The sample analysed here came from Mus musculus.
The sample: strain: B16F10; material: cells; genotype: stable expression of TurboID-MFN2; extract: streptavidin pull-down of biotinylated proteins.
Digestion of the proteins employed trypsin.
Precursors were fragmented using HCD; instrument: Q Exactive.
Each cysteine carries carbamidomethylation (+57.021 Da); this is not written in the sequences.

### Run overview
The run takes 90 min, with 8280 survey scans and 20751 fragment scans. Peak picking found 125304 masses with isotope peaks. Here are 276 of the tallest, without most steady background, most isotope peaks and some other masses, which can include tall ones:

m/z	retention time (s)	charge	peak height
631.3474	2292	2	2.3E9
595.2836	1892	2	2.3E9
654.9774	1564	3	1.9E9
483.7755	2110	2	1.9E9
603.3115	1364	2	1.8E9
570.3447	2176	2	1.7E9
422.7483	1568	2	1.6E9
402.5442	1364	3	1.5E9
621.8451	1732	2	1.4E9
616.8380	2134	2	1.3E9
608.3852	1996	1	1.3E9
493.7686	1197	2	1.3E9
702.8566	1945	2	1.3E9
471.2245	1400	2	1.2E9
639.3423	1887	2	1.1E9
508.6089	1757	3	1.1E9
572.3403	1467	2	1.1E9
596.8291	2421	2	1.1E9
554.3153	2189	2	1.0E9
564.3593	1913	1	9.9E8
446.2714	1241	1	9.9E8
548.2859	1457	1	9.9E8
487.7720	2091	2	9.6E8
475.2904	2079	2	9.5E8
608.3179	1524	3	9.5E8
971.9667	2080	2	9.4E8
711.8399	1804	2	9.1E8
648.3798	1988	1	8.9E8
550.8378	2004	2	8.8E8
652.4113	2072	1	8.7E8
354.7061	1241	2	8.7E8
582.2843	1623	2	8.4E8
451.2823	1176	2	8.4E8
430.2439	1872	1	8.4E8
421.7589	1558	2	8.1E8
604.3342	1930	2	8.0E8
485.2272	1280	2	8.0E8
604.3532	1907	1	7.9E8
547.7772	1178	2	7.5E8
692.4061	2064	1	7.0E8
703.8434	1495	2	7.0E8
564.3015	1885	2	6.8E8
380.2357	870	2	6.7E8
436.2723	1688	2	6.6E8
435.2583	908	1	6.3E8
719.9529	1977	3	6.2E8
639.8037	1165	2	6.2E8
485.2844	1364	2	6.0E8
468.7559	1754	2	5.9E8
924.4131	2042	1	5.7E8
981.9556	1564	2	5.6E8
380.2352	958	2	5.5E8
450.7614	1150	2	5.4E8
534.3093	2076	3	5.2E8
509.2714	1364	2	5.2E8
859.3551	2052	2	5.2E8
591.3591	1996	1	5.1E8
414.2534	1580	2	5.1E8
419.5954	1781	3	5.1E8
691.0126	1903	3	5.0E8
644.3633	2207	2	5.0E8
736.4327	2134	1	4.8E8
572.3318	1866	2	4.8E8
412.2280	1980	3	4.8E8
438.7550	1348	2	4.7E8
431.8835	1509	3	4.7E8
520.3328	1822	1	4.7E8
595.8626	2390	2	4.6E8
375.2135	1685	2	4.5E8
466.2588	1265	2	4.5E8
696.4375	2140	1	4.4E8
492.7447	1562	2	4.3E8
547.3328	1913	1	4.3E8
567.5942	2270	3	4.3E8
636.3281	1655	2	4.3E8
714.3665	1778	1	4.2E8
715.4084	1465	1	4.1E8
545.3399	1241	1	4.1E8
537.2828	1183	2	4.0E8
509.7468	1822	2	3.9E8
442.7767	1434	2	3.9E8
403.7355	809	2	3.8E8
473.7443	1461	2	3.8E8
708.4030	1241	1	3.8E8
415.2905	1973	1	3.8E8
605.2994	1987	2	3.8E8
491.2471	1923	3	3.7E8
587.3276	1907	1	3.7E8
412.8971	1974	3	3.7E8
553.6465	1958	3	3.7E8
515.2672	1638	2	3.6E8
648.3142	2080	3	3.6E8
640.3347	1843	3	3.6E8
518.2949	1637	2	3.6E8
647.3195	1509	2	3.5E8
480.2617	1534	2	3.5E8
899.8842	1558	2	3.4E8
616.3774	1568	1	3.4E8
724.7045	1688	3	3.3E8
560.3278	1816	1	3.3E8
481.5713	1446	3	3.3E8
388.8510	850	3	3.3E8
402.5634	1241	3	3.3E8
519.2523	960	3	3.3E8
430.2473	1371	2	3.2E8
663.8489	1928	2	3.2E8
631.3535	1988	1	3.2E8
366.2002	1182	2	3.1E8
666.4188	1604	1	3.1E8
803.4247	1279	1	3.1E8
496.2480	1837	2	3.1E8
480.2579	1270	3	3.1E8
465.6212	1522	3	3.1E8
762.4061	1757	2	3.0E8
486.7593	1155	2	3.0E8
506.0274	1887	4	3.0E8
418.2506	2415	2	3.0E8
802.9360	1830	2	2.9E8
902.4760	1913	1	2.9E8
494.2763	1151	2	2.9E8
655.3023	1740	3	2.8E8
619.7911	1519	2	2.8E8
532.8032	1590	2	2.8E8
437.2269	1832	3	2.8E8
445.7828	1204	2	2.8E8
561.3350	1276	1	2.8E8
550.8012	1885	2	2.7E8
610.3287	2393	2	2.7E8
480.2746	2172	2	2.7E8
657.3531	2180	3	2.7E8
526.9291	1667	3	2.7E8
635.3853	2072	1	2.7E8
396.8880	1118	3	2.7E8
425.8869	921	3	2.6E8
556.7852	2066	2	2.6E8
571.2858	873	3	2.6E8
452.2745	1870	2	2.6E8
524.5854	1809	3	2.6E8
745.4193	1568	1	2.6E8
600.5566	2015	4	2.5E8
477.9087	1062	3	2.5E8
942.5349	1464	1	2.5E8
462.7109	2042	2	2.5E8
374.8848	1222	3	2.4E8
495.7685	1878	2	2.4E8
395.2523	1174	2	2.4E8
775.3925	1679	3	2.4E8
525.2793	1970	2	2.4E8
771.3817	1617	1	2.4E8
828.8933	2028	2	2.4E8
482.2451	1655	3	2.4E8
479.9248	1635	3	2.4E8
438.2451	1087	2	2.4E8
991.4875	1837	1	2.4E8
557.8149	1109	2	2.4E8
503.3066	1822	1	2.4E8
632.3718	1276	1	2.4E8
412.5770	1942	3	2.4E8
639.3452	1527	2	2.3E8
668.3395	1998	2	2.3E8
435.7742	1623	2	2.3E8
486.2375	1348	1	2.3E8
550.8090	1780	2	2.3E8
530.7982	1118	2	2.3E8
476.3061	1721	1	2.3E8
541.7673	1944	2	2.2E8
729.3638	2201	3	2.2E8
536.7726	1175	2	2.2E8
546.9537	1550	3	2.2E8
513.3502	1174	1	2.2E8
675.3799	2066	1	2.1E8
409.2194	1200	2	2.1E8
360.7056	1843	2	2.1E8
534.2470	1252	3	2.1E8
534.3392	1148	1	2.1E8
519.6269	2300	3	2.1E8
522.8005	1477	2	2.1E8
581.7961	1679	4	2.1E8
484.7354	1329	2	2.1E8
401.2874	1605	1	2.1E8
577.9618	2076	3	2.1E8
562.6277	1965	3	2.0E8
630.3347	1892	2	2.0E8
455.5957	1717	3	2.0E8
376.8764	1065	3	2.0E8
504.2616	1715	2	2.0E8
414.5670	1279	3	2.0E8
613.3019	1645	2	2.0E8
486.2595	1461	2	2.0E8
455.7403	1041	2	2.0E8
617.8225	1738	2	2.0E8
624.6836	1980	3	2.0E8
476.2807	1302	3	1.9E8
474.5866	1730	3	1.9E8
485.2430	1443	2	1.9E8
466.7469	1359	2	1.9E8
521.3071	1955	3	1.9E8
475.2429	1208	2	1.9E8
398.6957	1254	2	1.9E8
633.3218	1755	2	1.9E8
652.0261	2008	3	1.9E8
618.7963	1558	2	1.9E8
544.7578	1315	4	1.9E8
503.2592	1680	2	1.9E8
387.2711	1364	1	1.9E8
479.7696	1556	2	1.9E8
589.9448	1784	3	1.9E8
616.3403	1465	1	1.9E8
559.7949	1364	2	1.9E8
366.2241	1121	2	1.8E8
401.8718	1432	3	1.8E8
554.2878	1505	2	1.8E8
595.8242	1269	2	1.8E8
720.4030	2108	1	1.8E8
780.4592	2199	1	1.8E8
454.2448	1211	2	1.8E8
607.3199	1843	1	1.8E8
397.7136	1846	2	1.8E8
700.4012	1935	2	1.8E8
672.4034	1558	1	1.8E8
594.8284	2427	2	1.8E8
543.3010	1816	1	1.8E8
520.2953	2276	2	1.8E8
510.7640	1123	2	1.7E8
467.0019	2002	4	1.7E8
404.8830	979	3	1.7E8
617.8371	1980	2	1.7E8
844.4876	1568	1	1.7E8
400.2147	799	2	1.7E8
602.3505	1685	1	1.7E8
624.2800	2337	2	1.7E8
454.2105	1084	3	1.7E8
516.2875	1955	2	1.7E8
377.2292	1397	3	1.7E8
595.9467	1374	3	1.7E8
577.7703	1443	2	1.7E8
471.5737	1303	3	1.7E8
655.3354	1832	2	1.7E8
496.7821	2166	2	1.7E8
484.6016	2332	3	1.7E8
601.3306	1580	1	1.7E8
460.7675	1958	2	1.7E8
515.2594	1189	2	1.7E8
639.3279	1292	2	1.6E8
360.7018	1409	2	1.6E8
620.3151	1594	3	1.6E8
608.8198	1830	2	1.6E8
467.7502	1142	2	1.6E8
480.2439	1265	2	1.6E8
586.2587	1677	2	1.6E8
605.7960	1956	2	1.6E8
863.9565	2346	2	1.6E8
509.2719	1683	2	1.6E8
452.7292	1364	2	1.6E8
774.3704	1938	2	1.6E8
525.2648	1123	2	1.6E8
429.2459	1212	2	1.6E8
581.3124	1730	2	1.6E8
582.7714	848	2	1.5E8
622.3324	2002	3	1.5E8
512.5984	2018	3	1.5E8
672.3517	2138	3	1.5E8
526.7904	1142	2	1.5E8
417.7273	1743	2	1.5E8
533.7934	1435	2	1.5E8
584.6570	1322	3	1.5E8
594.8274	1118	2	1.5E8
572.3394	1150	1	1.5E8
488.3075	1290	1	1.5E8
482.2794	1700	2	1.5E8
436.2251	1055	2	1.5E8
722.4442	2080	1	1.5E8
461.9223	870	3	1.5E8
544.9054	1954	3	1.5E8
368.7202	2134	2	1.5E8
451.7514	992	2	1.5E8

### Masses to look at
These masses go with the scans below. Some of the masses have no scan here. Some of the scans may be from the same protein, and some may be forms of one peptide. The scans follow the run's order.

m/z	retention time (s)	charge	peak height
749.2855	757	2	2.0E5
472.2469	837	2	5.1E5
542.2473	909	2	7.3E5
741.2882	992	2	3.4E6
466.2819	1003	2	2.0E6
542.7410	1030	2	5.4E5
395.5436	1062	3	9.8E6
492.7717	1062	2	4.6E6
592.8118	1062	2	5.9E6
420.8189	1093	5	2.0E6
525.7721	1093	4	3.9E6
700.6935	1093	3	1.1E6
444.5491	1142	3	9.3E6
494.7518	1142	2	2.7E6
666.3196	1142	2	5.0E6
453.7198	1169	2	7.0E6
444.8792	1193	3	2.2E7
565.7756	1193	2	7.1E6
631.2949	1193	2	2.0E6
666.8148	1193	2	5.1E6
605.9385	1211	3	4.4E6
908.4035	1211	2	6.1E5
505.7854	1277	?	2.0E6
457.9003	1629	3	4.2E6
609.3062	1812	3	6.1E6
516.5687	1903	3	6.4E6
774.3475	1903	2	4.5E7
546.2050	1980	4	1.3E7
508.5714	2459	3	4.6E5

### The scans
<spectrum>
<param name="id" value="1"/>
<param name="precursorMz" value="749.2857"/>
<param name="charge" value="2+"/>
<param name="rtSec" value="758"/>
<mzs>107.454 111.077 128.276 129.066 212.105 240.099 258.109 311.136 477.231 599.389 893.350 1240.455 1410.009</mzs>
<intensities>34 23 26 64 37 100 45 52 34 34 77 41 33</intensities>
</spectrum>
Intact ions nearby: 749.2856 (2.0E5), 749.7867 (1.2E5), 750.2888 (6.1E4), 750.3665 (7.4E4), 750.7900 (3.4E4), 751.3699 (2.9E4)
Peptide: EQAEM(ox)DDADNSEK (90%)
Protein: Serine/threonine-protein kinase PRP4 homolog (Prp4k, Q61136)
Annotation: 240.10: b2-H2O, 258.11: b2, 311.14: b3-H2O, 477.23: y4, 893.35: y8, 1240.46: y11

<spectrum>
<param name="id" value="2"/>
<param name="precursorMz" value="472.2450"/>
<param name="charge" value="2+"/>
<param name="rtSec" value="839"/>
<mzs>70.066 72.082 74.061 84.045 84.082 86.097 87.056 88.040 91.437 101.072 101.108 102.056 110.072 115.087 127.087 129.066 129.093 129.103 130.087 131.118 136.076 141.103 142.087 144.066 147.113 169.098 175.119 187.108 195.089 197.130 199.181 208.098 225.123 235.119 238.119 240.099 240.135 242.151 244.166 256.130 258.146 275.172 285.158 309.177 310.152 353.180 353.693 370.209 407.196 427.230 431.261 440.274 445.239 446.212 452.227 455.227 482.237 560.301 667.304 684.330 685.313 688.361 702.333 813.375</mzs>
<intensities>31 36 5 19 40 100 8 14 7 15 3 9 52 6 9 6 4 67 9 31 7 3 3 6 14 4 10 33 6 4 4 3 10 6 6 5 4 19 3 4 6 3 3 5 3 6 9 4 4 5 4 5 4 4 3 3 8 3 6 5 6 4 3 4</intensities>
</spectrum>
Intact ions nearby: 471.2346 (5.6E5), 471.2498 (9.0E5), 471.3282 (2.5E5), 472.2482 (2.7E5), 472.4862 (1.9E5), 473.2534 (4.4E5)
Peptide: no reliable match

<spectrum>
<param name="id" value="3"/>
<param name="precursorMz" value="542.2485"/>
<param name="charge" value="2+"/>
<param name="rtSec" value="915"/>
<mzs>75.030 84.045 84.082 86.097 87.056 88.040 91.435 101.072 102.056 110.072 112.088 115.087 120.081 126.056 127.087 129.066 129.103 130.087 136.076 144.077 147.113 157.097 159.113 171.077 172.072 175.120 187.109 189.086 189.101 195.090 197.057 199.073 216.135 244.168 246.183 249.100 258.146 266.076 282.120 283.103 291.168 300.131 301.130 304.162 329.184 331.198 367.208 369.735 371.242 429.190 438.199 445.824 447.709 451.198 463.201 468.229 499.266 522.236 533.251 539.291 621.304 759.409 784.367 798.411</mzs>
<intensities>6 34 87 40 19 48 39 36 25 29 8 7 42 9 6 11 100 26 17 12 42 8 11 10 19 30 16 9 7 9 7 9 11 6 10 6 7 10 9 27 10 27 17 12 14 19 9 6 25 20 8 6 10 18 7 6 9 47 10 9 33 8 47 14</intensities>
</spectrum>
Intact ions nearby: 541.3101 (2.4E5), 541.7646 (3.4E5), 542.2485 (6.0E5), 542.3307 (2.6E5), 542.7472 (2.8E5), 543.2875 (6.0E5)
Peptide: NGQYVACGSK (99%)
Protein: U3 small nucleolar RNA-associated protein 18 homolog (Utp18, Q5SSI6)
Annotation: 84.05: immonium Q-NH3, 84.08: immonium K-NH3, 87.06: a1, 101.07: immonium Q, 129.10: y1-H2O, 130.09: y1-NH3, 136.08: immonium Y, 144.08: a2, 147.11: y1, 172.07: b2, 216.14: y2-H2O, 282.12: b3-H2O, 283.10: b3-NH3, 291.17: y3, 300.13: b3, 447.71: y8-H2O++, 451.20: y4, 522.24: y5, 621.30: y6, 784.37: y7

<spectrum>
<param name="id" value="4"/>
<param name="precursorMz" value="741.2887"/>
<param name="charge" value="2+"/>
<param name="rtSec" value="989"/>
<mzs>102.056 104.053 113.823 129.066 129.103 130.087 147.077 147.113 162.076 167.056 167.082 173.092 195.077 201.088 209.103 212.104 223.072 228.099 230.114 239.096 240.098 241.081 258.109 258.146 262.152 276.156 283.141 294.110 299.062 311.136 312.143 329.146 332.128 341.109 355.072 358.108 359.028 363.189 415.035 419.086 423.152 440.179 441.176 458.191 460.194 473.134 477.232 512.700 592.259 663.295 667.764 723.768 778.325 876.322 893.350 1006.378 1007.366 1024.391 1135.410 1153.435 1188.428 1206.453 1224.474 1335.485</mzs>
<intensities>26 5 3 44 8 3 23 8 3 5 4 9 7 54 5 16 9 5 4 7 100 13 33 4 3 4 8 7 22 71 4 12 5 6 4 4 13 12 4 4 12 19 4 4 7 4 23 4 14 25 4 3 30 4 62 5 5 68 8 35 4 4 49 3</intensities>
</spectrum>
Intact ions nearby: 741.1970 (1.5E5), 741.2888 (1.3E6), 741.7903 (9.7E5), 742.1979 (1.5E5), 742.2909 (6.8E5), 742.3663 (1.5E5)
Against scan 1, the neutral mass is about 15.99 Da lighter. Shared peaks include that scan's b2, y4 and y8. Moved by the same mass: that scan's y11 to 1224.47.
Peptide: EQAEMDDADNSEK (99%)
Protein: Serine/threonine-protein kinase PRP4 homolog (Prp4k, Q61136)
Annotation: 102.06: a1, 104.05: immonium M, 129.10: y1-H2O, 130.09: y1-NH3, 147.11: y1, 173.09: int. AE-CO, 201.09: int. AE, 230.11: a2, 240.10: b2-H2O, 241.08: b2-NH3, 258.11: b2, 258.15: y2-H2O, 276.16: y2, 311.14: b3-H2O, 329.15: b3, 332.13: int. AEM, 363.19: y3, 440.18: b4-H2O, 458.19: b4, 477.23: y4, 512.70: y9++, 592.26: y5, 663.30: y6, 667.76: y12-H2O++, 778.33: y7, 876.32: y8-NH3, 893.35: y8, 1006.38: y9-H2O, 1007.37: y9-NH3, 1024.39: y9, 1153.44: y10, 1206.45: y11-H2O, 1224.47: y11

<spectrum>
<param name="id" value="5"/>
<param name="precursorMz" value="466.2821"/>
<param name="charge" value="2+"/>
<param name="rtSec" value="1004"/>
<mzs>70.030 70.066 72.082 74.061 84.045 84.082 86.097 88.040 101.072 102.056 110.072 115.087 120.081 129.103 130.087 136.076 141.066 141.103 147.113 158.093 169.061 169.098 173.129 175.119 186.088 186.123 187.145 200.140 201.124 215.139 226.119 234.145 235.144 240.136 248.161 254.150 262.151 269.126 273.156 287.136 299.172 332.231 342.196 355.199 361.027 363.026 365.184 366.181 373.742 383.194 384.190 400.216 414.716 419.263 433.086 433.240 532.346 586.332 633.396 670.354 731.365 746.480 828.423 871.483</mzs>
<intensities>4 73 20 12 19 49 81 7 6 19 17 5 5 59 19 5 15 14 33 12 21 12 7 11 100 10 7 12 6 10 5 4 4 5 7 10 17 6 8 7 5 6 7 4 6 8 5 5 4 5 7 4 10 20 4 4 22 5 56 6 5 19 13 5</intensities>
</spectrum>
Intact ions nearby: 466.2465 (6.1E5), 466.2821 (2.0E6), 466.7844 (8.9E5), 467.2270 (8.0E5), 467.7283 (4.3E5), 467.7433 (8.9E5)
Peptide: ANITLSGKK (99%)
Protein: Uncharacterized protein C11orf98 homolog (Q9D937)
Annotation: 74.06: immonium T, 84.08: immonium K-NH3, 86.10: immonium L/I, 129.10: y1-H2O, 130.09: y1-NH3, 147.11: y1, 158.09: a2, 169.06: b2-NH3, 173.13: int. LS-CO, 186.09: b2, 186.12: int. GK, 187.15: int. IT-CO, 201.12: int. LS, 215.14: int. IT, 273.16: int. SGK, 299.17: b3, 332.23: y3, 373.74: y7++, 383.19: b4-NH3, 400.22: b4, 419.26: y4, 532.35: y5, 633.40: y6, 746.48: y7

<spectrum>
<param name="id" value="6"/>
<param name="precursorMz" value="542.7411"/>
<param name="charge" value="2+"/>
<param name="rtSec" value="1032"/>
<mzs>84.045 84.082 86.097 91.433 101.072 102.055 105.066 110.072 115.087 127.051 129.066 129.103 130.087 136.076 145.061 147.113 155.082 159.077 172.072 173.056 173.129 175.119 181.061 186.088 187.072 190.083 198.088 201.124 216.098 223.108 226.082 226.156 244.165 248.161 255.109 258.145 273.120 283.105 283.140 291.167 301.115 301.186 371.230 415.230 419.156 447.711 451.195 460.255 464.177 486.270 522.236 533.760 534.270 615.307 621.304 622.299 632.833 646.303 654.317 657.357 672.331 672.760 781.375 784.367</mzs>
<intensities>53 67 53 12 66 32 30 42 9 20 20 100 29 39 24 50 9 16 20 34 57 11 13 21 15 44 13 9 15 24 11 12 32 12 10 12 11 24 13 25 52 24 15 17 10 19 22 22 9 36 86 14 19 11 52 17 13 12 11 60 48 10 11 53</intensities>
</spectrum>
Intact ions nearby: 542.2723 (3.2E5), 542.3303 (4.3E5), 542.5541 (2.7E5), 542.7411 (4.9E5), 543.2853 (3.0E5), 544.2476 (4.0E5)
Compared with scan 3, this peptide measures about 0.99 Da heavier. Recurring here: that scan's y1, y3, y4, y5, y6 and y7. Moved by the same mass: scan 3's b2 to 173.06, b3 to 301.12.
Peptide: N(deam)GQYVACGSK (98%)
Protein: U3 small nucleolar RNA-associated protein 18 homolog (Utp18, Q5SSI6)
Annotation: 84.05: immonium Q-NH3, 84.08: immonium K-NH3, 101.07: immonium Q, 129.10: y1-H2O, 130.09: y1-NH3, 136.08: immonium Y, 145.06: a2, 147.11: y1, 173.06: b2, 273.12: a3, 283.11: b3-H2O, 291.17: y3, 301.12: b3, 447.71: y8-H2O++, 451.20: y4, 464.18: b4, 522.24: y5, 621.30: y6, 784.37: y7

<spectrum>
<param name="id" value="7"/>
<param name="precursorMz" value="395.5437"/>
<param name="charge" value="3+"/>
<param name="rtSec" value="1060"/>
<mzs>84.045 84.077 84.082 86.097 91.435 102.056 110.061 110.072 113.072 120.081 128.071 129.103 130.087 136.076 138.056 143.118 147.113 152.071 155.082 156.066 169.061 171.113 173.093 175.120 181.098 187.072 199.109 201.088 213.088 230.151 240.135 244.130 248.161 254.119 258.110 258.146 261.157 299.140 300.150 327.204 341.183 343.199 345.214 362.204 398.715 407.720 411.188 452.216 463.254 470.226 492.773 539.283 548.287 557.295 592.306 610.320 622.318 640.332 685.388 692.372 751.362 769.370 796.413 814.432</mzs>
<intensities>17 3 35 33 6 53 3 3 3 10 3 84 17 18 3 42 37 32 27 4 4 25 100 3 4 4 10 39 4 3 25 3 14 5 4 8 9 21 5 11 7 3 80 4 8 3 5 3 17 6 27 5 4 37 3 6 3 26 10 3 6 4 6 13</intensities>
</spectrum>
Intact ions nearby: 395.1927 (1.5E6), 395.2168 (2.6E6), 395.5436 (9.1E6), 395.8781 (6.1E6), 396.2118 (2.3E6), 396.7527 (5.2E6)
Peptide: AEGLEKPDPTK (99%)
Protein: Zinc finger CCHC domain-containing protein 17 (Zcchc17, Q9ESX4)
Annotation: 84.05: immonium E-H2O, 84.08: immonium K-NH3, 86.10: immonium L/I, 102.06: immonium E, 129.10: y1-H2O, 130.09: y1-NH3, 143.12: int. GL-CO, 147.11: y1, 169.06: int. EG-H2O, 171.11: int. GL, 173.09: a2, 181.10: int. PT-H2O, 187.07: int. EG, 199.11: int. PT, 201.09: b2, 213.09: int. PD, 230.15: y2-H2O, 240.14: int. EK-H2O, 248.16: y2, 258.11: b3, 258.15: int. EK, 327.20: y3-H2O, 341.18: int. KPD, 343.20: y6++, 345.21: y3, 398.72: y7-H2O++, 407.72: y7++, 411.19: int. PDPT, 470.23: int. EKPD, 492.77: y9++, 539.28: y5-H2O, 548.29: y10-H2O++, 557.30: y5, 610.32: b6-H2O, 685.39: y6, 814.43: y7

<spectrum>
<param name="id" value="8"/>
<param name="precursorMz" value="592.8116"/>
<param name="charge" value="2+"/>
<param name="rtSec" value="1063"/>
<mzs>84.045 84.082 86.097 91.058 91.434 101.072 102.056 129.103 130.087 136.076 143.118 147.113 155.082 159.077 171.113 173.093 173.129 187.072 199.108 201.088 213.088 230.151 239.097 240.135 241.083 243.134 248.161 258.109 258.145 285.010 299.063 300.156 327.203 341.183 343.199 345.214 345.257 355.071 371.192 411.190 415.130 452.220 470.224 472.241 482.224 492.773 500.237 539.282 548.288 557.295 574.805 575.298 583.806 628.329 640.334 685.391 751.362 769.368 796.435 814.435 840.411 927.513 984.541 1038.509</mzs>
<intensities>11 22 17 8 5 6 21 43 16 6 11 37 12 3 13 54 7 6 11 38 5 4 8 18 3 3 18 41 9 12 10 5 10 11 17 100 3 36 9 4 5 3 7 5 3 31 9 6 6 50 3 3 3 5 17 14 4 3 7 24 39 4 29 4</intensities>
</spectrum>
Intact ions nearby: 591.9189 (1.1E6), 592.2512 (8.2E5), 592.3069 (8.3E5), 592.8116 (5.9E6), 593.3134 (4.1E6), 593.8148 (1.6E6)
Same neutral mass as scan 7, at another charge and at about the same time. Recurring here: that scan's y1, y2, y3, y5, y6, y6++, y7 and y9++.
Peptide: AEGLEKPDPTK (99%)
Protein: Zinc finger CCHC domain-containing protein 17 (Zcchc17, Q9ESX4)
Annotation: 84.05: immonium E-H2O, 84.08: immonium K-NH3, 86.10: immonium L/I, 102.06: immonium E, 129.10: y1-H2O, 130.09: y1-NH3, 143.12: int. GL-CO, 147.11: y1, 159.08: int. EG-CO, 171.11: int. GL, 173.09: a2, 187.07: int. EG, 199.11: int. PT, 201.09: b2, 213.09: int. PD, 230.15: y2-H2O, 240.14: int. EK-H2O, 243.13: int. LE, 248.16: y2, 258.11: b3, 258.15: int. EK, 300.16: int. EGL, 327.20: y3-H2O, 341.18: int. KPD, 343.20: y6++, 345.21: y3, 371.19: b4, 411.19: int. PDPT, 470.22: int. EKPD, 472.24: a5, 482.22: b5-H2O, 492.77: y9++, 500.24: b5, 539.28: y5-H2O, 548.29: y10-H2O++, 557.30: y5, 583.81: precursor-H2O++, 628.33: b6, 685.39: y6, 814.44: y7, 840.41: b8, 927.51: y8, 984.54: y9, 1038.51: b10

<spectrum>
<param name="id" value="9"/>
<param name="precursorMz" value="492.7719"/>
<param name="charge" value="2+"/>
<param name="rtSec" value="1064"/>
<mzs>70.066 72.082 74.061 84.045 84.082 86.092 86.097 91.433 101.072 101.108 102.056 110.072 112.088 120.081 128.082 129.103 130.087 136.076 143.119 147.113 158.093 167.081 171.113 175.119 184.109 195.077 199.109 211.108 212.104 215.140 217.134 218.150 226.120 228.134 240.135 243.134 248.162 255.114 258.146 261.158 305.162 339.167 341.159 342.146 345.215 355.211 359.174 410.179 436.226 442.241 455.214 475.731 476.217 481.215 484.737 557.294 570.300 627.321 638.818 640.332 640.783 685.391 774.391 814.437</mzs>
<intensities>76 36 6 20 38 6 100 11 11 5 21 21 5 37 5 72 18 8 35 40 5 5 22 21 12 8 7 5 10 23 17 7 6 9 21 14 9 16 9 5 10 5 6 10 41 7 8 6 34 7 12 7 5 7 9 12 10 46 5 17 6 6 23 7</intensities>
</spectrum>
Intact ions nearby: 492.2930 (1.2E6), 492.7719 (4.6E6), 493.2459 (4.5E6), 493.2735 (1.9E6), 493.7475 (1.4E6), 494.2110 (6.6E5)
Compared with scan 8, the neutral mass is about 200.08 Da lighter. The two peak together, so the shorter may have broken off the longer in the ion source. Recurring here: scan 8's y1, y2, y3, y5, y6 and y7. Moved by the same mass: scan 8's b4 to 171.11 (b2 here), b8 to 640.33 (b6 here).
Peptide: GLEKPDPTK (99%)
Protein: Zinc finger CCHC domain-containing protein 17 (Zcchc17, Q9ESX4)
Annotation: 70.07: immonium P, 74.06: immonium T, 84.05: immonium E-H2O, 84.08: immonium K-NH3, 86.10: immonium L/I, 101.11: immonium K, 102.06: immonium E, 129.10: y1-H2O, 130.09: y1-NH3, 143.12: a2, 147.11: y1, 171.11: b2, 248.16: y2, 345.22: y3, 557.29: y5, 640.33: b6, 685.39: y6, 814.44: y7

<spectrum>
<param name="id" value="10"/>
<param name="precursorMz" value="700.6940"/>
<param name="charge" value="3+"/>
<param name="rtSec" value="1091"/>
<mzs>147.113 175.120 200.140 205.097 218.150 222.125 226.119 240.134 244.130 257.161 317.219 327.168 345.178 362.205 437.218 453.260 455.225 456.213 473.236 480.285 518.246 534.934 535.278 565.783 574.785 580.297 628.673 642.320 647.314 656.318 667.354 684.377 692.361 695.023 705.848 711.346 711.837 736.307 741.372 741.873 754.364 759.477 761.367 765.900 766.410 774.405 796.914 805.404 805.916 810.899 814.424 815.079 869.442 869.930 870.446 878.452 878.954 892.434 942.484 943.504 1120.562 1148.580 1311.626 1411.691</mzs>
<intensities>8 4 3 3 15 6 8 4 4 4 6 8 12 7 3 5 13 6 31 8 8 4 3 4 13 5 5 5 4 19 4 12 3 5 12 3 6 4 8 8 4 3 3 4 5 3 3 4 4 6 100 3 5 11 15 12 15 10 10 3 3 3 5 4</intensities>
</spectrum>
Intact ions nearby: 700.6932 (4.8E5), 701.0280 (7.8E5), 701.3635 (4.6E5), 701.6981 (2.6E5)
Peptide: TDKQPAQRPSHCTIYVAK (99%)
Protein: Leucine--tRNA ligase, cytoplasmic (Lars1, Q8BMJ2)
Annotation: 147.11: y1, 200.14: y2-H2O, 218.15: y2, 226.12: int. QP, 244.13: int. DK, 257.16: int. KQ, 317.22: y3, 327.17: b3-H2O, 345.18: b3, 453.26: int. PAQR, 455.23: b4-H2O, 456.21: b4-NH3, 473.24: b4, 480.29: y4, 628.67: y16+++, 695.02: precursor-NH3+++, 754.36: b13++, 765.90: y13++, 805.92: y14-NH3++, 810.90: b14++, 814.42: y14++, 869.44: y15-H2O++, 869.93: y15-NH3++, 878.45: y15++, 878.95: y15++ 13C, 892.43: b15++

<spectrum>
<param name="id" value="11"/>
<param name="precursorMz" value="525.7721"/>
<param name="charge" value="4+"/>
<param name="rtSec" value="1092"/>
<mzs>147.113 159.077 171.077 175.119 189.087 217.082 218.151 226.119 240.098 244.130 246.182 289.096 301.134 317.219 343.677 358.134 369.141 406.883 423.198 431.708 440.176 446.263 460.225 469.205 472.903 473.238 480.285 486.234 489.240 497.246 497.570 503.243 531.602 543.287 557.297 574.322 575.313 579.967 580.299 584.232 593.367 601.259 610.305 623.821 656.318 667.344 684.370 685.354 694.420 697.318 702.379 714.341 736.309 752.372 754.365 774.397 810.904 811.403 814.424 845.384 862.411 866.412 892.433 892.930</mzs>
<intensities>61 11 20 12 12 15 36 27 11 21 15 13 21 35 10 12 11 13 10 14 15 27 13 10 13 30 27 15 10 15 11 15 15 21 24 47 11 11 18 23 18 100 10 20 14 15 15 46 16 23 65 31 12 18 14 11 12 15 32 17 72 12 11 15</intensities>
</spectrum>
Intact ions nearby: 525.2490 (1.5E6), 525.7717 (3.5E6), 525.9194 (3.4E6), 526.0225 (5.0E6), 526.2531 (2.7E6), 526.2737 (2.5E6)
The same neutral mass as scan 10, at another charge and at about the same time. Recurring here: scan 10's b13++, b14++, b15++, y1, y2, y3, y4 and y14++.
Peptide: TDKQPAQRPSHCTIYVAK (99%)
Protein: Leucine--tRNA ligase, cytoplasmic (Lars1, Q8BMJ2)
Annotation: 147.11: y1, 189.09: a2, 217.08: b2, 218.15: y2, 317.22: y3, 473.24: b4, 480.29: y4, 503.24: b13+++, 543.29: y14+++, 593.37: y5, 623.82: b11++, 694.42: y6, 754.37: b13++, 810.90: b14++, 811.40: b14++ 13C, 814.42: y14++, 892.43: b15++, 892.93: b15++ 13C

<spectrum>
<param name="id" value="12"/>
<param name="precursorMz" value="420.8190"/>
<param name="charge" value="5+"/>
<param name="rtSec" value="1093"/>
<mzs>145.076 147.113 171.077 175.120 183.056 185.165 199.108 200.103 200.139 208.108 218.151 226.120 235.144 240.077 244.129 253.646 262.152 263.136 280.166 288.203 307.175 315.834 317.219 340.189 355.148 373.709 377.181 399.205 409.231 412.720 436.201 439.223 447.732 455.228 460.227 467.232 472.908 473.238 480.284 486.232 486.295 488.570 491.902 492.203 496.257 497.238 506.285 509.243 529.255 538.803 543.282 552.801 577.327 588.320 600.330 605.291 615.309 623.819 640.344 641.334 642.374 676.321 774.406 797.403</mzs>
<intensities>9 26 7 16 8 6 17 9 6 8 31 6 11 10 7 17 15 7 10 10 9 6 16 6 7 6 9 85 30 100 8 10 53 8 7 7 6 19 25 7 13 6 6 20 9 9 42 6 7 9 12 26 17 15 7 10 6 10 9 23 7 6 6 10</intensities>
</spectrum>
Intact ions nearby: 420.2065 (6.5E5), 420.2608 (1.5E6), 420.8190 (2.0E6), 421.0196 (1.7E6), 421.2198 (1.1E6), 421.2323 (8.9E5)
The same neutral mass as scan 11, at another charge and at about the same time. Shared peaks include that scan's b4, b11++, y1, y2, y3, y4 and y14+++.
Peptide: TDKQPAQRPSHCTIYVAK (90%)
Protein: Leucine--tRNA ligase, cytoplasmic (Lars1, Q8BMJ2)
Annotation: 147.11: y1, 200.14: y2-H2O, 218.15: y2, 317.22: y3, 455.23: b4-H2O, 473.24: b4, 480.28: y4, 496.26: y8++, 543.28: y14+++, 615.31: b11-NH3++, 623.82: b11++

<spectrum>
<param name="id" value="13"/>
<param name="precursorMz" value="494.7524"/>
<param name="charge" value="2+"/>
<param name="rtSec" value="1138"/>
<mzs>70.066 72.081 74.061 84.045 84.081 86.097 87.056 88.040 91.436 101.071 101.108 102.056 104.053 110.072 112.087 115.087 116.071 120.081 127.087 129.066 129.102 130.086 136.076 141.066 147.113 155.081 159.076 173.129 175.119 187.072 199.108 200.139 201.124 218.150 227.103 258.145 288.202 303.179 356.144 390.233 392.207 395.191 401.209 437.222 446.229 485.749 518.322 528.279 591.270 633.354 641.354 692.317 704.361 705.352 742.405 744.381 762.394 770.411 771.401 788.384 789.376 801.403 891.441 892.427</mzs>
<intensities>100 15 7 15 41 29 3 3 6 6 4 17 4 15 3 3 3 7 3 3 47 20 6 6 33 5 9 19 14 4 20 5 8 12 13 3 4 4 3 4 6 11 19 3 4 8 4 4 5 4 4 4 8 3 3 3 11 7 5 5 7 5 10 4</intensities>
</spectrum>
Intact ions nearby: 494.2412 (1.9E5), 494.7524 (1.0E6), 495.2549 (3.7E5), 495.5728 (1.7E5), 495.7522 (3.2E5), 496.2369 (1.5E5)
Peptide: PEEDKGSVK (99%)
Protein: Protein FRG1 (Frg1, P97376)
Annotation: 70.07: immonium P, 72.08: immonium V, 84.05: immonium E-H2O, 84.08: immonium K-NH3, 88.04: immonium D, 101.11: immonium K, 102.06: immonium E, 129.10: y1-H2O, 130.09: y1-NH3, 147.11: y1, 199.11: a2, 227.10: b2, 356.14: b3, 390.23: y4, 437.22: y8-H2O++, 446.23: y8++, 485.75: precursor-H2O++, 518.32: y5, 633.35: y6, 744.38: y7-H2O, 762.39: y7, 891.44: y8

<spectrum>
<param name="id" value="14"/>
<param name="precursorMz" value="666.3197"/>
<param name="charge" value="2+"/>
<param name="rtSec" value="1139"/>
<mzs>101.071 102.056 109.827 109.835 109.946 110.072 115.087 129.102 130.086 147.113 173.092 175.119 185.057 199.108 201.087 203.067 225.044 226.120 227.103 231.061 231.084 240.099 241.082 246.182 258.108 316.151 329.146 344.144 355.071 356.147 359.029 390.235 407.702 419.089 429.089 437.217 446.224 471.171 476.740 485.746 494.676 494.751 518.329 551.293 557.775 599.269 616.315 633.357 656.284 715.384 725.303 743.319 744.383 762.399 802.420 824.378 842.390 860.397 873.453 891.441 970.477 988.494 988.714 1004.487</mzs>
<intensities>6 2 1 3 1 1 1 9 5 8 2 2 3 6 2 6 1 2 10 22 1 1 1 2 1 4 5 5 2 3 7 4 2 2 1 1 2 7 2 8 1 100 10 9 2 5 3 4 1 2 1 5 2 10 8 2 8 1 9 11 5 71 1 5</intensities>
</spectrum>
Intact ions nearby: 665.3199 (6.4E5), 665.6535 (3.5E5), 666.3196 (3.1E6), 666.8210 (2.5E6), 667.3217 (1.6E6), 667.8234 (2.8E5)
Compared with scan 13, this peptide measures about 343.13 Da heavier. The two peak together, so the shorter may have broken off the longer in the ion source. Shared peaks include that scan's y1, y4, y5, y6, y7, y8 and y8++.
Peptide: DDIPEEDKGSVK (99%)
Protein: Protein FRG1 (Frg1, P97376)
Annotation: 102.06: immonium E, 129.10: y1-H2O, 130.09: y1-NH3, 147.11: y1, 199.11: int. PE-CO, 203.07: a2, 227.10: int. PE, 231.06: b2, 246.18: y2, 316.15: a3, 344.14: b3, 356.15: int. PEE, 390.24: y4, 437.22: y8-H2O++, 446.22: y8++, 471.17: int. PEED, 485.75: y9-H2O++, 494.75: y9++, 518.33: y5, 551.29: y10++, 599.27: int. PEEDK, 633.36: y6, 656.28: int. PEEDKG, 744.38: y7-H2O, 762.40: y7, 891.44: y8, 970.48: y9-H2O, 988.49: y9
Probably co-isolated: AEQMASVQNAQR (2+, m/z 666.82): 175.12: y1, 201.09: b2, 329.15: b3, 616.32: y5, 715.38: y6, 802.42: y7, 873.45: y8

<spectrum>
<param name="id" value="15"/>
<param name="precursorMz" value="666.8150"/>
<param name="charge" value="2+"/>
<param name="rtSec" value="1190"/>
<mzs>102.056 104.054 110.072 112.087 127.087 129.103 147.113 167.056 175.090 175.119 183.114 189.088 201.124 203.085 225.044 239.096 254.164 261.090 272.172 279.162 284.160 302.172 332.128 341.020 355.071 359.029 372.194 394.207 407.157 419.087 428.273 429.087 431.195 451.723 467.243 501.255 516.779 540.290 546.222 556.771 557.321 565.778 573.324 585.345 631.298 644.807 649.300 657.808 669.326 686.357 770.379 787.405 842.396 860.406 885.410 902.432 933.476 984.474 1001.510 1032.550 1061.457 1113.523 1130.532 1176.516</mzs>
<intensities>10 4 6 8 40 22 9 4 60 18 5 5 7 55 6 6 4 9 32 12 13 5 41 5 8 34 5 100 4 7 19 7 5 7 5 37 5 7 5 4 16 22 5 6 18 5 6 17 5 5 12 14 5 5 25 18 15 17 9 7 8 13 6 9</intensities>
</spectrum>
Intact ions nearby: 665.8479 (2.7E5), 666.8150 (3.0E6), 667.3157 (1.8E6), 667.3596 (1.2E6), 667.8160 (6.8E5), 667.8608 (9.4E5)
Peptide: AMEVDTEERPR (99%)
Protein: Nucleolar protein 16 (Nop16, Q9CPT5)
Annotation: 102.06: immonium E, 104.05: immonium M, 112.09: immonium R-NH3, 175.09: a2, 175.12: y1, 203.09: b2, 254.16: y2-H2O, 261.09: int. ME, 272.17: y2, 332.13: b3, 394.21: y6++, 428.27: y3, 431.20: b4, 451.72: y7++, 501.26: y8++, 540.29: y4-NH3, 546.22: b5, 556.77: y9-H2O++, 557.32: y4, 565.78: y9++, 631.30: y10++, 657.81: precursor-H2O++, 669.33: y5-NH3, 686.36: y5, 770.38: y6-NH3, 787.41: y6, 885.41: y7-NH3, 902.43: y7, 984.47: y8-NH3, 1001.51: y8, 1061.46: b9, 1113.52: y9-NH3, 1130.53: y9

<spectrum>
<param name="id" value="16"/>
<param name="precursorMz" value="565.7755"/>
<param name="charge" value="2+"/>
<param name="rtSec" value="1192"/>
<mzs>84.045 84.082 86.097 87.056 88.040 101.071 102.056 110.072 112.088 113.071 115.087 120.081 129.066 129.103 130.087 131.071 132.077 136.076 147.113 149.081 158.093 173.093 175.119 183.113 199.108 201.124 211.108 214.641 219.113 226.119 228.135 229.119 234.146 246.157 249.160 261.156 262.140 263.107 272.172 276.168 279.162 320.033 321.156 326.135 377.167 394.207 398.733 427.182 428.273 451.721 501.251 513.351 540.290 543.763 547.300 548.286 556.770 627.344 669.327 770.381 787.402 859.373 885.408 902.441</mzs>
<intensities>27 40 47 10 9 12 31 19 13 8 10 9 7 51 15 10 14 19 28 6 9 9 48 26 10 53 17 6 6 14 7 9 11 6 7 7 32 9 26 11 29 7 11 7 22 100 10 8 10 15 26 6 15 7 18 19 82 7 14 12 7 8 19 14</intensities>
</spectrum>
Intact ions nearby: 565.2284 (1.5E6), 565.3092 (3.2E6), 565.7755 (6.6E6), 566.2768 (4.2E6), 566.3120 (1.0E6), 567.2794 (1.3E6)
Against scan 15, the neutral mass is about 202.08 Da lighter. The two peak together, so the shorter may have broken off the longer in the ion source. Shared peaks include scan 15's y1, y2, y3, y6, y6++, y7, y7++ and y8++. Moved by the same mass: that scan's b4 to 229.12 (b2 here), b9 to 859.37 (b7 here).
Peptide: EVDTEERPR (99%)
Protein: Nucleolar protein 16 (Nop16, Q9CPT5)
Annotation: 84.05: immonium E-H2O, 88.04: immonium D, 102.06: a1, 112.09: immonium R-NH3, 158.09: y1-NH3, 175.12: y1, 201.12: a2, 211.11: b2-H2O, 229.12: b2, 272.17: y2, 279.16: y4++, 326.14: b3-H2O, 394.21: y6++, 427.18: b4-H2O, 428.27: y3, 451.72: y7++, 501.25: y8++, 540.29: y4-NH3, 556.77: precursor-H2O++, 669.33: y5-NH3, 770.38: y6-NH3, 787.40: y6, 859.37: b7, 885.41: y7-NH3, 902.44: y7

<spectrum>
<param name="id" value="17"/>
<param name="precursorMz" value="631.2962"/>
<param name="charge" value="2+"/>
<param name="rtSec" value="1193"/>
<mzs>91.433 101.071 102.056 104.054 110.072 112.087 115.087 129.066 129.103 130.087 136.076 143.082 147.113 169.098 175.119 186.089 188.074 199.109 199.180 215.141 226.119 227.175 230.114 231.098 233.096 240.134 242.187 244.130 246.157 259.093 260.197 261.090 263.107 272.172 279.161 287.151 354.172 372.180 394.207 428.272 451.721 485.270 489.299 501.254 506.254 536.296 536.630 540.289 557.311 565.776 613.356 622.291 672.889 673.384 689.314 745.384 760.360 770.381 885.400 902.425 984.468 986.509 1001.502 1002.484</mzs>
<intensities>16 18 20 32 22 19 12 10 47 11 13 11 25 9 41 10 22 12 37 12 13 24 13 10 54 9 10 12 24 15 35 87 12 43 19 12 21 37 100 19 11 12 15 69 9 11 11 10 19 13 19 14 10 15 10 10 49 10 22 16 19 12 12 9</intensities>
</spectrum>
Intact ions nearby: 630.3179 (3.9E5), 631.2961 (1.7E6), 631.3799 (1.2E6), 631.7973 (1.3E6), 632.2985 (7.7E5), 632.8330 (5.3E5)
Relative to scan 15, the neutral mass is about 71.04 Da lighter. The two peak together, so the shorter may have broken off the longer in the ion source. The peaks in common include scan 15's y3, y4, y6++, y7, y7++, y8, y8++ and y9++. Shifted by that mass: scan 15's b3 to 261.09 (b2 here).
Peptide: MEVDTEERPR (99%)
Protein: Nucleolar protein 16 (Nop16, Q9CPT5)
Annotation: 102.06: immonium E, 104.05: immonium M, 112.09: immonium R-NH3, 175.12: y1, 231.10: int. TE, 233.10: a2, 259.09: int. EE, 261.09: b2, 272.17: y2, 394.21: y6++, 428.27: y3, 451.72: y7++, 501.25: y8++, 540.29: y4-NH3, 557.31: y4, 565.78: y9++, 622.29: precursor-H2O++, 770.38: y6-NH3, 885.40: y7-NH3, 902.43: y7, 984.47: y8-NH3, 1001.50: y8

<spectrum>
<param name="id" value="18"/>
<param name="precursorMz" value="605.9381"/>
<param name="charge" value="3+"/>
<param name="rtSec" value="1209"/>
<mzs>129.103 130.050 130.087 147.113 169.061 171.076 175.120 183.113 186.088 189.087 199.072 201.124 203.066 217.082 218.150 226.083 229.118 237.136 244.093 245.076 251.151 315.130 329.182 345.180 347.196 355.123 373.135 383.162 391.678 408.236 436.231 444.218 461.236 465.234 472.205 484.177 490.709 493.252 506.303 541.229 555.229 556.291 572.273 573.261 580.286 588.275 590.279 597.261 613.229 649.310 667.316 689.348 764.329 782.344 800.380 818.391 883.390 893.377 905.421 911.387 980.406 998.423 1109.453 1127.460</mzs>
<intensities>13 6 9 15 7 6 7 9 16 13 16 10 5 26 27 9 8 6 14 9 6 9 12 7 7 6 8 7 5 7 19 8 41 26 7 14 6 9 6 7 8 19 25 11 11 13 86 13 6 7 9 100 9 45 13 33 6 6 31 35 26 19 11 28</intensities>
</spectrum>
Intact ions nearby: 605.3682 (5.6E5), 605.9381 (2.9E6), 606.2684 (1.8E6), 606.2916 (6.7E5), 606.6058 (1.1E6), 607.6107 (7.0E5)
Peptide: GQLHGSSDESEVENEAK (99%)
Protein: U3 small nucleolar RNA-associated protein 18 homolog (Utp18, Q5SSI6)
Annotation: 129.10: y1-H2O, 130.09: y1-NH3, 147.11: y1, 169.06: b2-NH3, 186.09: b2, 189.09: int. ES-CO, 199.07: int. ES-H2O, 201.12: y2-NH3, 203.07: int. SD, 217.08: int. ES, 218.15: y2, 226.08: int. EN-H2O, 229.12: int. EV, 244.09: int. EN, 245.08: int. DE, 251.15: int. LH, 315.13: int. NEA, 329.18: y3-H2O, 345.18: y6++, 347.20: y3, 355.12: int. ENE-H2O, 373.14: int. ENE, 383.16: b8-NH3++, 391.68: b8++, 408.24: a4, 436.23: b4, 461.24: y4, 472.21: int. EVEN, 490.71: b10-H2O++, 493.25: b5, 555.23: b11-H2O++, 572.27: y5-H2O, 580.29: b6, 590.28: y5, 649.31: b7-H2O, 667.32: b7, 689.35: y6, 764.33: b8-H2O, 782.34: b8, 800.38: y7-H2O, 818.39: y7, 883.39: a9, 893.38: b9-H2O, 905.42: y8, 911.39: b9, 980.41: b10-H2O, 998.42: b10, 1109.45: b11-H2O, 1127.46: b11

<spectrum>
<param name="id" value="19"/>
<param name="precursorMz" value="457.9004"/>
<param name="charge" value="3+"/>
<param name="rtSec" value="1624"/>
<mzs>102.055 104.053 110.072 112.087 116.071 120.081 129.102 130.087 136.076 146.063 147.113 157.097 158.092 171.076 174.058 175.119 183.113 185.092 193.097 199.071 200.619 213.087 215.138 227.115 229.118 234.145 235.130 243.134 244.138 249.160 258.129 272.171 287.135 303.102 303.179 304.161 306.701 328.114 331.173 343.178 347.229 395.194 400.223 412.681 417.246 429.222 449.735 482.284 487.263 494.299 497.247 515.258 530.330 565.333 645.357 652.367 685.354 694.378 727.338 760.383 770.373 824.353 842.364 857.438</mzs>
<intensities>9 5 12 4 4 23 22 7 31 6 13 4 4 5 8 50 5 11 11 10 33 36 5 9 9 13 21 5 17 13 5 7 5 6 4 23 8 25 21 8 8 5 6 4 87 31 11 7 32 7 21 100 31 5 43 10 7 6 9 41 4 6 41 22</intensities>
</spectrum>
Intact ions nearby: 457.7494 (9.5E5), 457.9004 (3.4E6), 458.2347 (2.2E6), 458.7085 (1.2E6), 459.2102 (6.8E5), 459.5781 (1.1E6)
Peptide: SRSPSPDDILER (99%)
Protein: Serine/threonine-protein kinase PRP4 homolog (Prp4k, Q61136)
Annotation: 102.06: immonium E, 112.09: immonium R-NH3, 157.10: int. SP-CO, 158.09: y1-NH3, 175.12: y1, 185.09: int. SP, 213.09: int. PD, 215.14: int. LE-CO, 227.12: b2-NH3, 229.12: int. DI, 243.13: int. LE, 244.14: b2, 258.13: b5++, 287.14: y2-NH3, 303.18: a3, 304.16: y2, 328.11: int. PDD, 331.17: b3, 400.22: y3-NH3, 412.68: b8-H2O++, 417.25: y3, 429.22: y7++, 487.26: a5, 497.25: b5-H2O, 515.26: b5, 530.33: y4, 645.36: y5, 727.34: b7, 760.38: y6, 824.35: b8-H2O, 842.36: b8, 857.44: y7

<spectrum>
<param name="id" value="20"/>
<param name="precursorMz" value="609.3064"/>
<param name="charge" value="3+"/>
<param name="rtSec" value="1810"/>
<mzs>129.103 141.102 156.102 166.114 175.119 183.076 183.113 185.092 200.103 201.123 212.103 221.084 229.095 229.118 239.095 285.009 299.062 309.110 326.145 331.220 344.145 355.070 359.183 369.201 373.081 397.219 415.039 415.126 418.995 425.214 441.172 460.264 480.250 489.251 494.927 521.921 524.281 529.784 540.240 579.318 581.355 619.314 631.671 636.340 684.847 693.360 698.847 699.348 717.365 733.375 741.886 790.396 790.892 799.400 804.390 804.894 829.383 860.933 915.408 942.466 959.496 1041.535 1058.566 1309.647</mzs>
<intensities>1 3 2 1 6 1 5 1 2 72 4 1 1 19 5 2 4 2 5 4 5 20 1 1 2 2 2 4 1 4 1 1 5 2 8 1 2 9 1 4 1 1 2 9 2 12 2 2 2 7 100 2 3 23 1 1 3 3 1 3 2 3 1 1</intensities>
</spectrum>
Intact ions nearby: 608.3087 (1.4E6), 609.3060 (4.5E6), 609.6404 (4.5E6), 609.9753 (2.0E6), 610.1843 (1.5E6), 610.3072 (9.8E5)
Peptide: DLDPNNVVIEQEERR (99%)
Protein: Zinc finger CCHC domain-containing protein 17 (Zcchc17, Q9ESX4)
Annotation: 166.11: y2++, 175.12: y1, 201.12: a2, 212.10: int. PN, 229.10: int. NN, 229.12: b2, 326.15: int. PNN, 331.22: y2, 344.15: b3, 359.18: y5++, 425.21: int. PNNV, 441.17: int. DPNN, 460.26: y3, 480.25: y7++, 494.93: y12+++, 524.28: int. PNNVV, 529.78: y8++, 579.32: y9++, 636.34: y10++, 684.85: y11-NH3++, 693.36: y11++, 699.35: y5-H2O, 717.37: y5, 733.38: y12-NH3++, 741.89: y12++, 790.40: y13-H2O++, 790.89: y13-NH3++, 799.40: y13++, 829.38: y6-NH3, 942.47: y7-NH3, 959.50: y7, 1041.54: y8-NH3, 1058.57: y8

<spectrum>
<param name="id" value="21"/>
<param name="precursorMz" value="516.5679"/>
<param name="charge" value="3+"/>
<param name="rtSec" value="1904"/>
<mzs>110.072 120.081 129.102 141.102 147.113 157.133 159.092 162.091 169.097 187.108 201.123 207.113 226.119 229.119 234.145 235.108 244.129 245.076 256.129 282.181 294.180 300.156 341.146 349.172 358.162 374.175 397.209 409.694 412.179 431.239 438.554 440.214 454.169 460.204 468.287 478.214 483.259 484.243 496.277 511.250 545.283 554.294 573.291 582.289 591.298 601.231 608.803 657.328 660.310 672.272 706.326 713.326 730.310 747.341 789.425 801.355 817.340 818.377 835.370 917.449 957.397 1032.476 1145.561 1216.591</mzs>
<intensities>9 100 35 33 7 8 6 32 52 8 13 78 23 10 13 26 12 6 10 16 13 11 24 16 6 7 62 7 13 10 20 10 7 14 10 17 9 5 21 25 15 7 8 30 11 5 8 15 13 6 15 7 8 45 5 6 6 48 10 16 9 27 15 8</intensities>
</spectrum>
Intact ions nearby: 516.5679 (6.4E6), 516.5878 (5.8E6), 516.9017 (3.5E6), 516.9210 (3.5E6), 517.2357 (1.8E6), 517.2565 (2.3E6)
Peptide: APQDVAMEDLEDKS (99%)
Protein: Uncharacterized protein C11orf98 homolog (Q9D937)
Annotation: 141.10: a2, 169.10: b2, 234.15: y2, 341.15: int. PQD, 349.17: y3, 358.16: int. EDL, 412.18: b4, 440.21: int. PQDV, 460.20: y4-H2O, 478.21: y4, 483.26: a5, 511.25: b5, 554.29: a6, 573.29: y5-H2O, 582.29: b6, 591.30: y5, 706.33: y6, 713.33: b7, 730.31: y13-NH3++, 835.37: y7, 957.40: b9
Probably co-isolated: FSPALDVASDNHFK (3+, m/z 516.59): 147.11: y1, 235.11: b2, 294.18: y2, 431.24: y3, 545.28: y4, 660.31: y5, 747.34: y6, 818.38: y7, 917.45: y8, 1032.48: y9, 1145.56: y10, 1216.59: y11

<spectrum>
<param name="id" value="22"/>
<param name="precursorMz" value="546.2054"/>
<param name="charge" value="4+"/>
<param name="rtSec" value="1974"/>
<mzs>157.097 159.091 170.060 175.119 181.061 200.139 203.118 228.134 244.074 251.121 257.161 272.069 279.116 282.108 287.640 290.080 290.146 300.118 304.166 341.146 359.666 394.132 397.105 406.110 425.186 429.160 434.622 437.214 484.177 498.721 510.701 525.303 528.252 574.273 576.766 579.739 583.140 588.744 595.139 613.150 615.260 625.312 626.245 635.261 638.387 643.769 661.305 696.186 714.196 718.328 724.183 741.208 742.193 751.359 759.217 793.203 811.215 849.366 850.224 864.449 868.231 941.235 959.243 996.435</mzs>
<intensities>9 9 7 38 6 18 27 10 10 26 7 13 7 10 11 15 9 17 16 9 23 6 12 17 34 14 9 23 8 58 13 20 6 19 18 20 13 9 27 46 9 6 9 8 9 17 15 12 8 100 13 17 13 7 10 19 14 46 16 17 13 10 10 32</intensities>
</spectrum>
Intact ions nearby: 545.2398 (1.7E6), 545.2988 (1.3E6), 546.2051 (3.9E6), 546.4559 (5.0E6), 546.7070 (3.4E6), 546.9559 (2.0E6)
Peptide: unknown

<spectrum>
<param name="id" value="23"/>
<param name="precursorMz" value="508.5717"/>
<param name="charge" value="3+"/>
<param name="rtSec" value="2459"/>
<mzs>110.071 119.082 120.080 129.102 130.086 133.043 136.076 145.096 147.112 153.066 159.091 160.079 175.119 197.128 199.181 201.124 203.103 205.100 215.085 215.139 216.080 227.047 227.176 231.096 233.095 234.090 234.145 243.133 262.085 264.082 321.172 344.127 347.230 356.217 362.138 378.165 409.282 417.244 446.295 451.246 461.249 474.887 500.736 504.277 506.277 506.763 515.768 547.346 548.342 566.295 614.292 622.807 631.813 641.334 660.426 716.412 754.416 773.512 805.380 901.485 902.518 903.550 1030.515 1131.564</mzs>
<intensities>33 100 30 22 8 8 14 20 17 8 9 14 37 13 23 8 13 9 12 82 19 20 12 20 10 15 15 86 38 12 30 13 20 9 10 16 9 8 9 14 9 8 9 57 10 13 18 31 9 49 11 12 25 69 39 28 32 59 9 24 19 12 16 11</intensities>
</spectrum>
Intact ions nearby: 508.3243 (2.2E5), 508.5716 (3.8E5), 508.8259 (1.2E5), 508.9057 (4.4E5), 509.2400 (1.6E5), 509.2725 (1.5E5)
Peptide: TCMTEFLHSLER (99%)
Protein: Acetyl-CoA carboxylase 2 (Acacb, E9Q4Z2)
Annotation: 110.07: immonium H, 120.08: immonium F, 133.04: immonium C(cam), 175.12: y1, 234.09: a2, 262.09: b2, 321.17: y5++, 344.13: int. MTE-H2O, 362.14: int. MTE, 378.17: int. TEF, 417.24: y3, 451.25: y7++, 474.89: y11+++, 504.28: y4, 506.76: y8-H2O++, 515.77: y8++, 566.30: y9++, 622.81: y10-H2O++, 631.81: y10++, 641.33: y5, 754.42: y6, 901.49: y7, 1131.56: y9
Probably co-isolated: LEILTVLSK (2+, m/z 508.32): 147.11: y1, 234.15: y2, 243.13: b2, 347.23: y3, 356.22: b3, 446.30: y4, 547.35: y5, 660.43: y6, 773.51: y7

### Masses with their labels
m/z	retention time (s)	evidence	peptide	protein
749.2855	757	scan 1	EQAEM(ox)DDADNSEK	Prp4k
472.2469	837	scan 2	unassigned	-
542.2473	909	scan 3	NGQYVACGSK	Utp18
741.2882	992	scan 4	EQAEMDDADNSEK	Prp4k
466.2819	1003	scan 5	ANITLSGKK	Uncharacterized protein C11orf98 homolog (Q9D937)
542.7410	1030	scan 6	N(deam)GQYVACGSK	Utp18
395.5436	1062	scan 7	AEGLEKPDPTK	Zcchc17
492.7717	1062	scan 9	GLEKPDPTK	Zcchc17
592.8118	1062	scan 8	AEGLEKPDPTK	Zcchc17
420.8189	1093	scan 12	TDKQPAQRPSHCTIYVAK	Lars1
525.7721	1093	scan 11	TDKQPAQRPSHCTIYVAK	Lars1
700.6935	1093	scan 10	TDKQPAQRPSHCTIYVAK	Lars1
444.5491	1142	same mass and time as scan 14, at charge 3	DDIPEEDKGSVK	Frg1
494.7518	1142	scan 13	PEEDKGSVK	Frg1
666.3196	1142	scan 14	DDIPEEDKGSVK	Frg1
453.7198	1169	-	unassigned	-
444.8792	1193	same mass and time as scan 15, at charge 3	AMEVDTEERPR	Nop16
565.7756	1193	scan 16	EVDTEERPR	Nop16
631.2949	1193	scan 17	MEVDTEERPR	Nop16
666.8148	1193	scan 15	AMEVDTEERPR	Nop16
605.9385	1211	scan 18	GQLHGSSDESEVENEAK	Utp18
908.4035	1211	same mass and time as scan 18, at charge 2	GQLHGSSDESEVENEAK	Utp18
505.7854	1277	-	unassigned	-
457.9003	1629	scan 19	SRSPSPDDILER	Prp4k
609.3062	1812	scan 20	DLDPNNVVIEQEERR	Zcchc17
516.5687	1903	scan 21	APQDVAMEDLEDKS	Uncharacterized protein C11orf98 homolog (Q9D937)
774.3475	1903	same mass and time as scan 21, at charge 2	APQDVAMEDLEDKS	Uncharacterized protein C11orf98 homolog (Q9D937)
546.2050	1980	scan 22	unassigned	-
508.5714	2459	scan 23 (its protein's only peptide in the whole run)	TCMTEFLHSLER	Acacb (rests on one peptide)

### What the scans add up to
- Scans 1, 4 and 19: 2 peptides of Serine/threonine-protein kinase PRP4 homolog (Prp4k, Q61136). These scans cover residues 11-23 and 576-587 of its 1007 residues.
- Scans 3, 6 and 18: 2 peptides of U3 small nucleolar RNA-associated protein 18 homolog (Utp18, Q5SSI6). These scans cover residues 109-125 and 432-441 of its 552 residues.
- Scans 5 and 21: 2 peptides of Uncharacterized protein C11orf98 homolog (Q9D937). These scans cover residues 60-68 and 110-123 of its 123 residues.
- Scans 7, 8, 9 and 20: 3 peptides of Zinc finger CCHC domain-containing protein 17 (Zcchc17, Q9ESX4). These scans cover residues 97-111 and 170-180 of its 241 residues.
- Scans 13 and 14: 2 peptides of Protein FRG1 (Frg1, P97376). These scans cover residues 192-203 of its 258 residues.
- Scans 15, 16 and 17: 3 peptides of Nucleolar protein 16 (Nop16, Q9CPT5). These scans cover residues 75-85 of its 178 residues.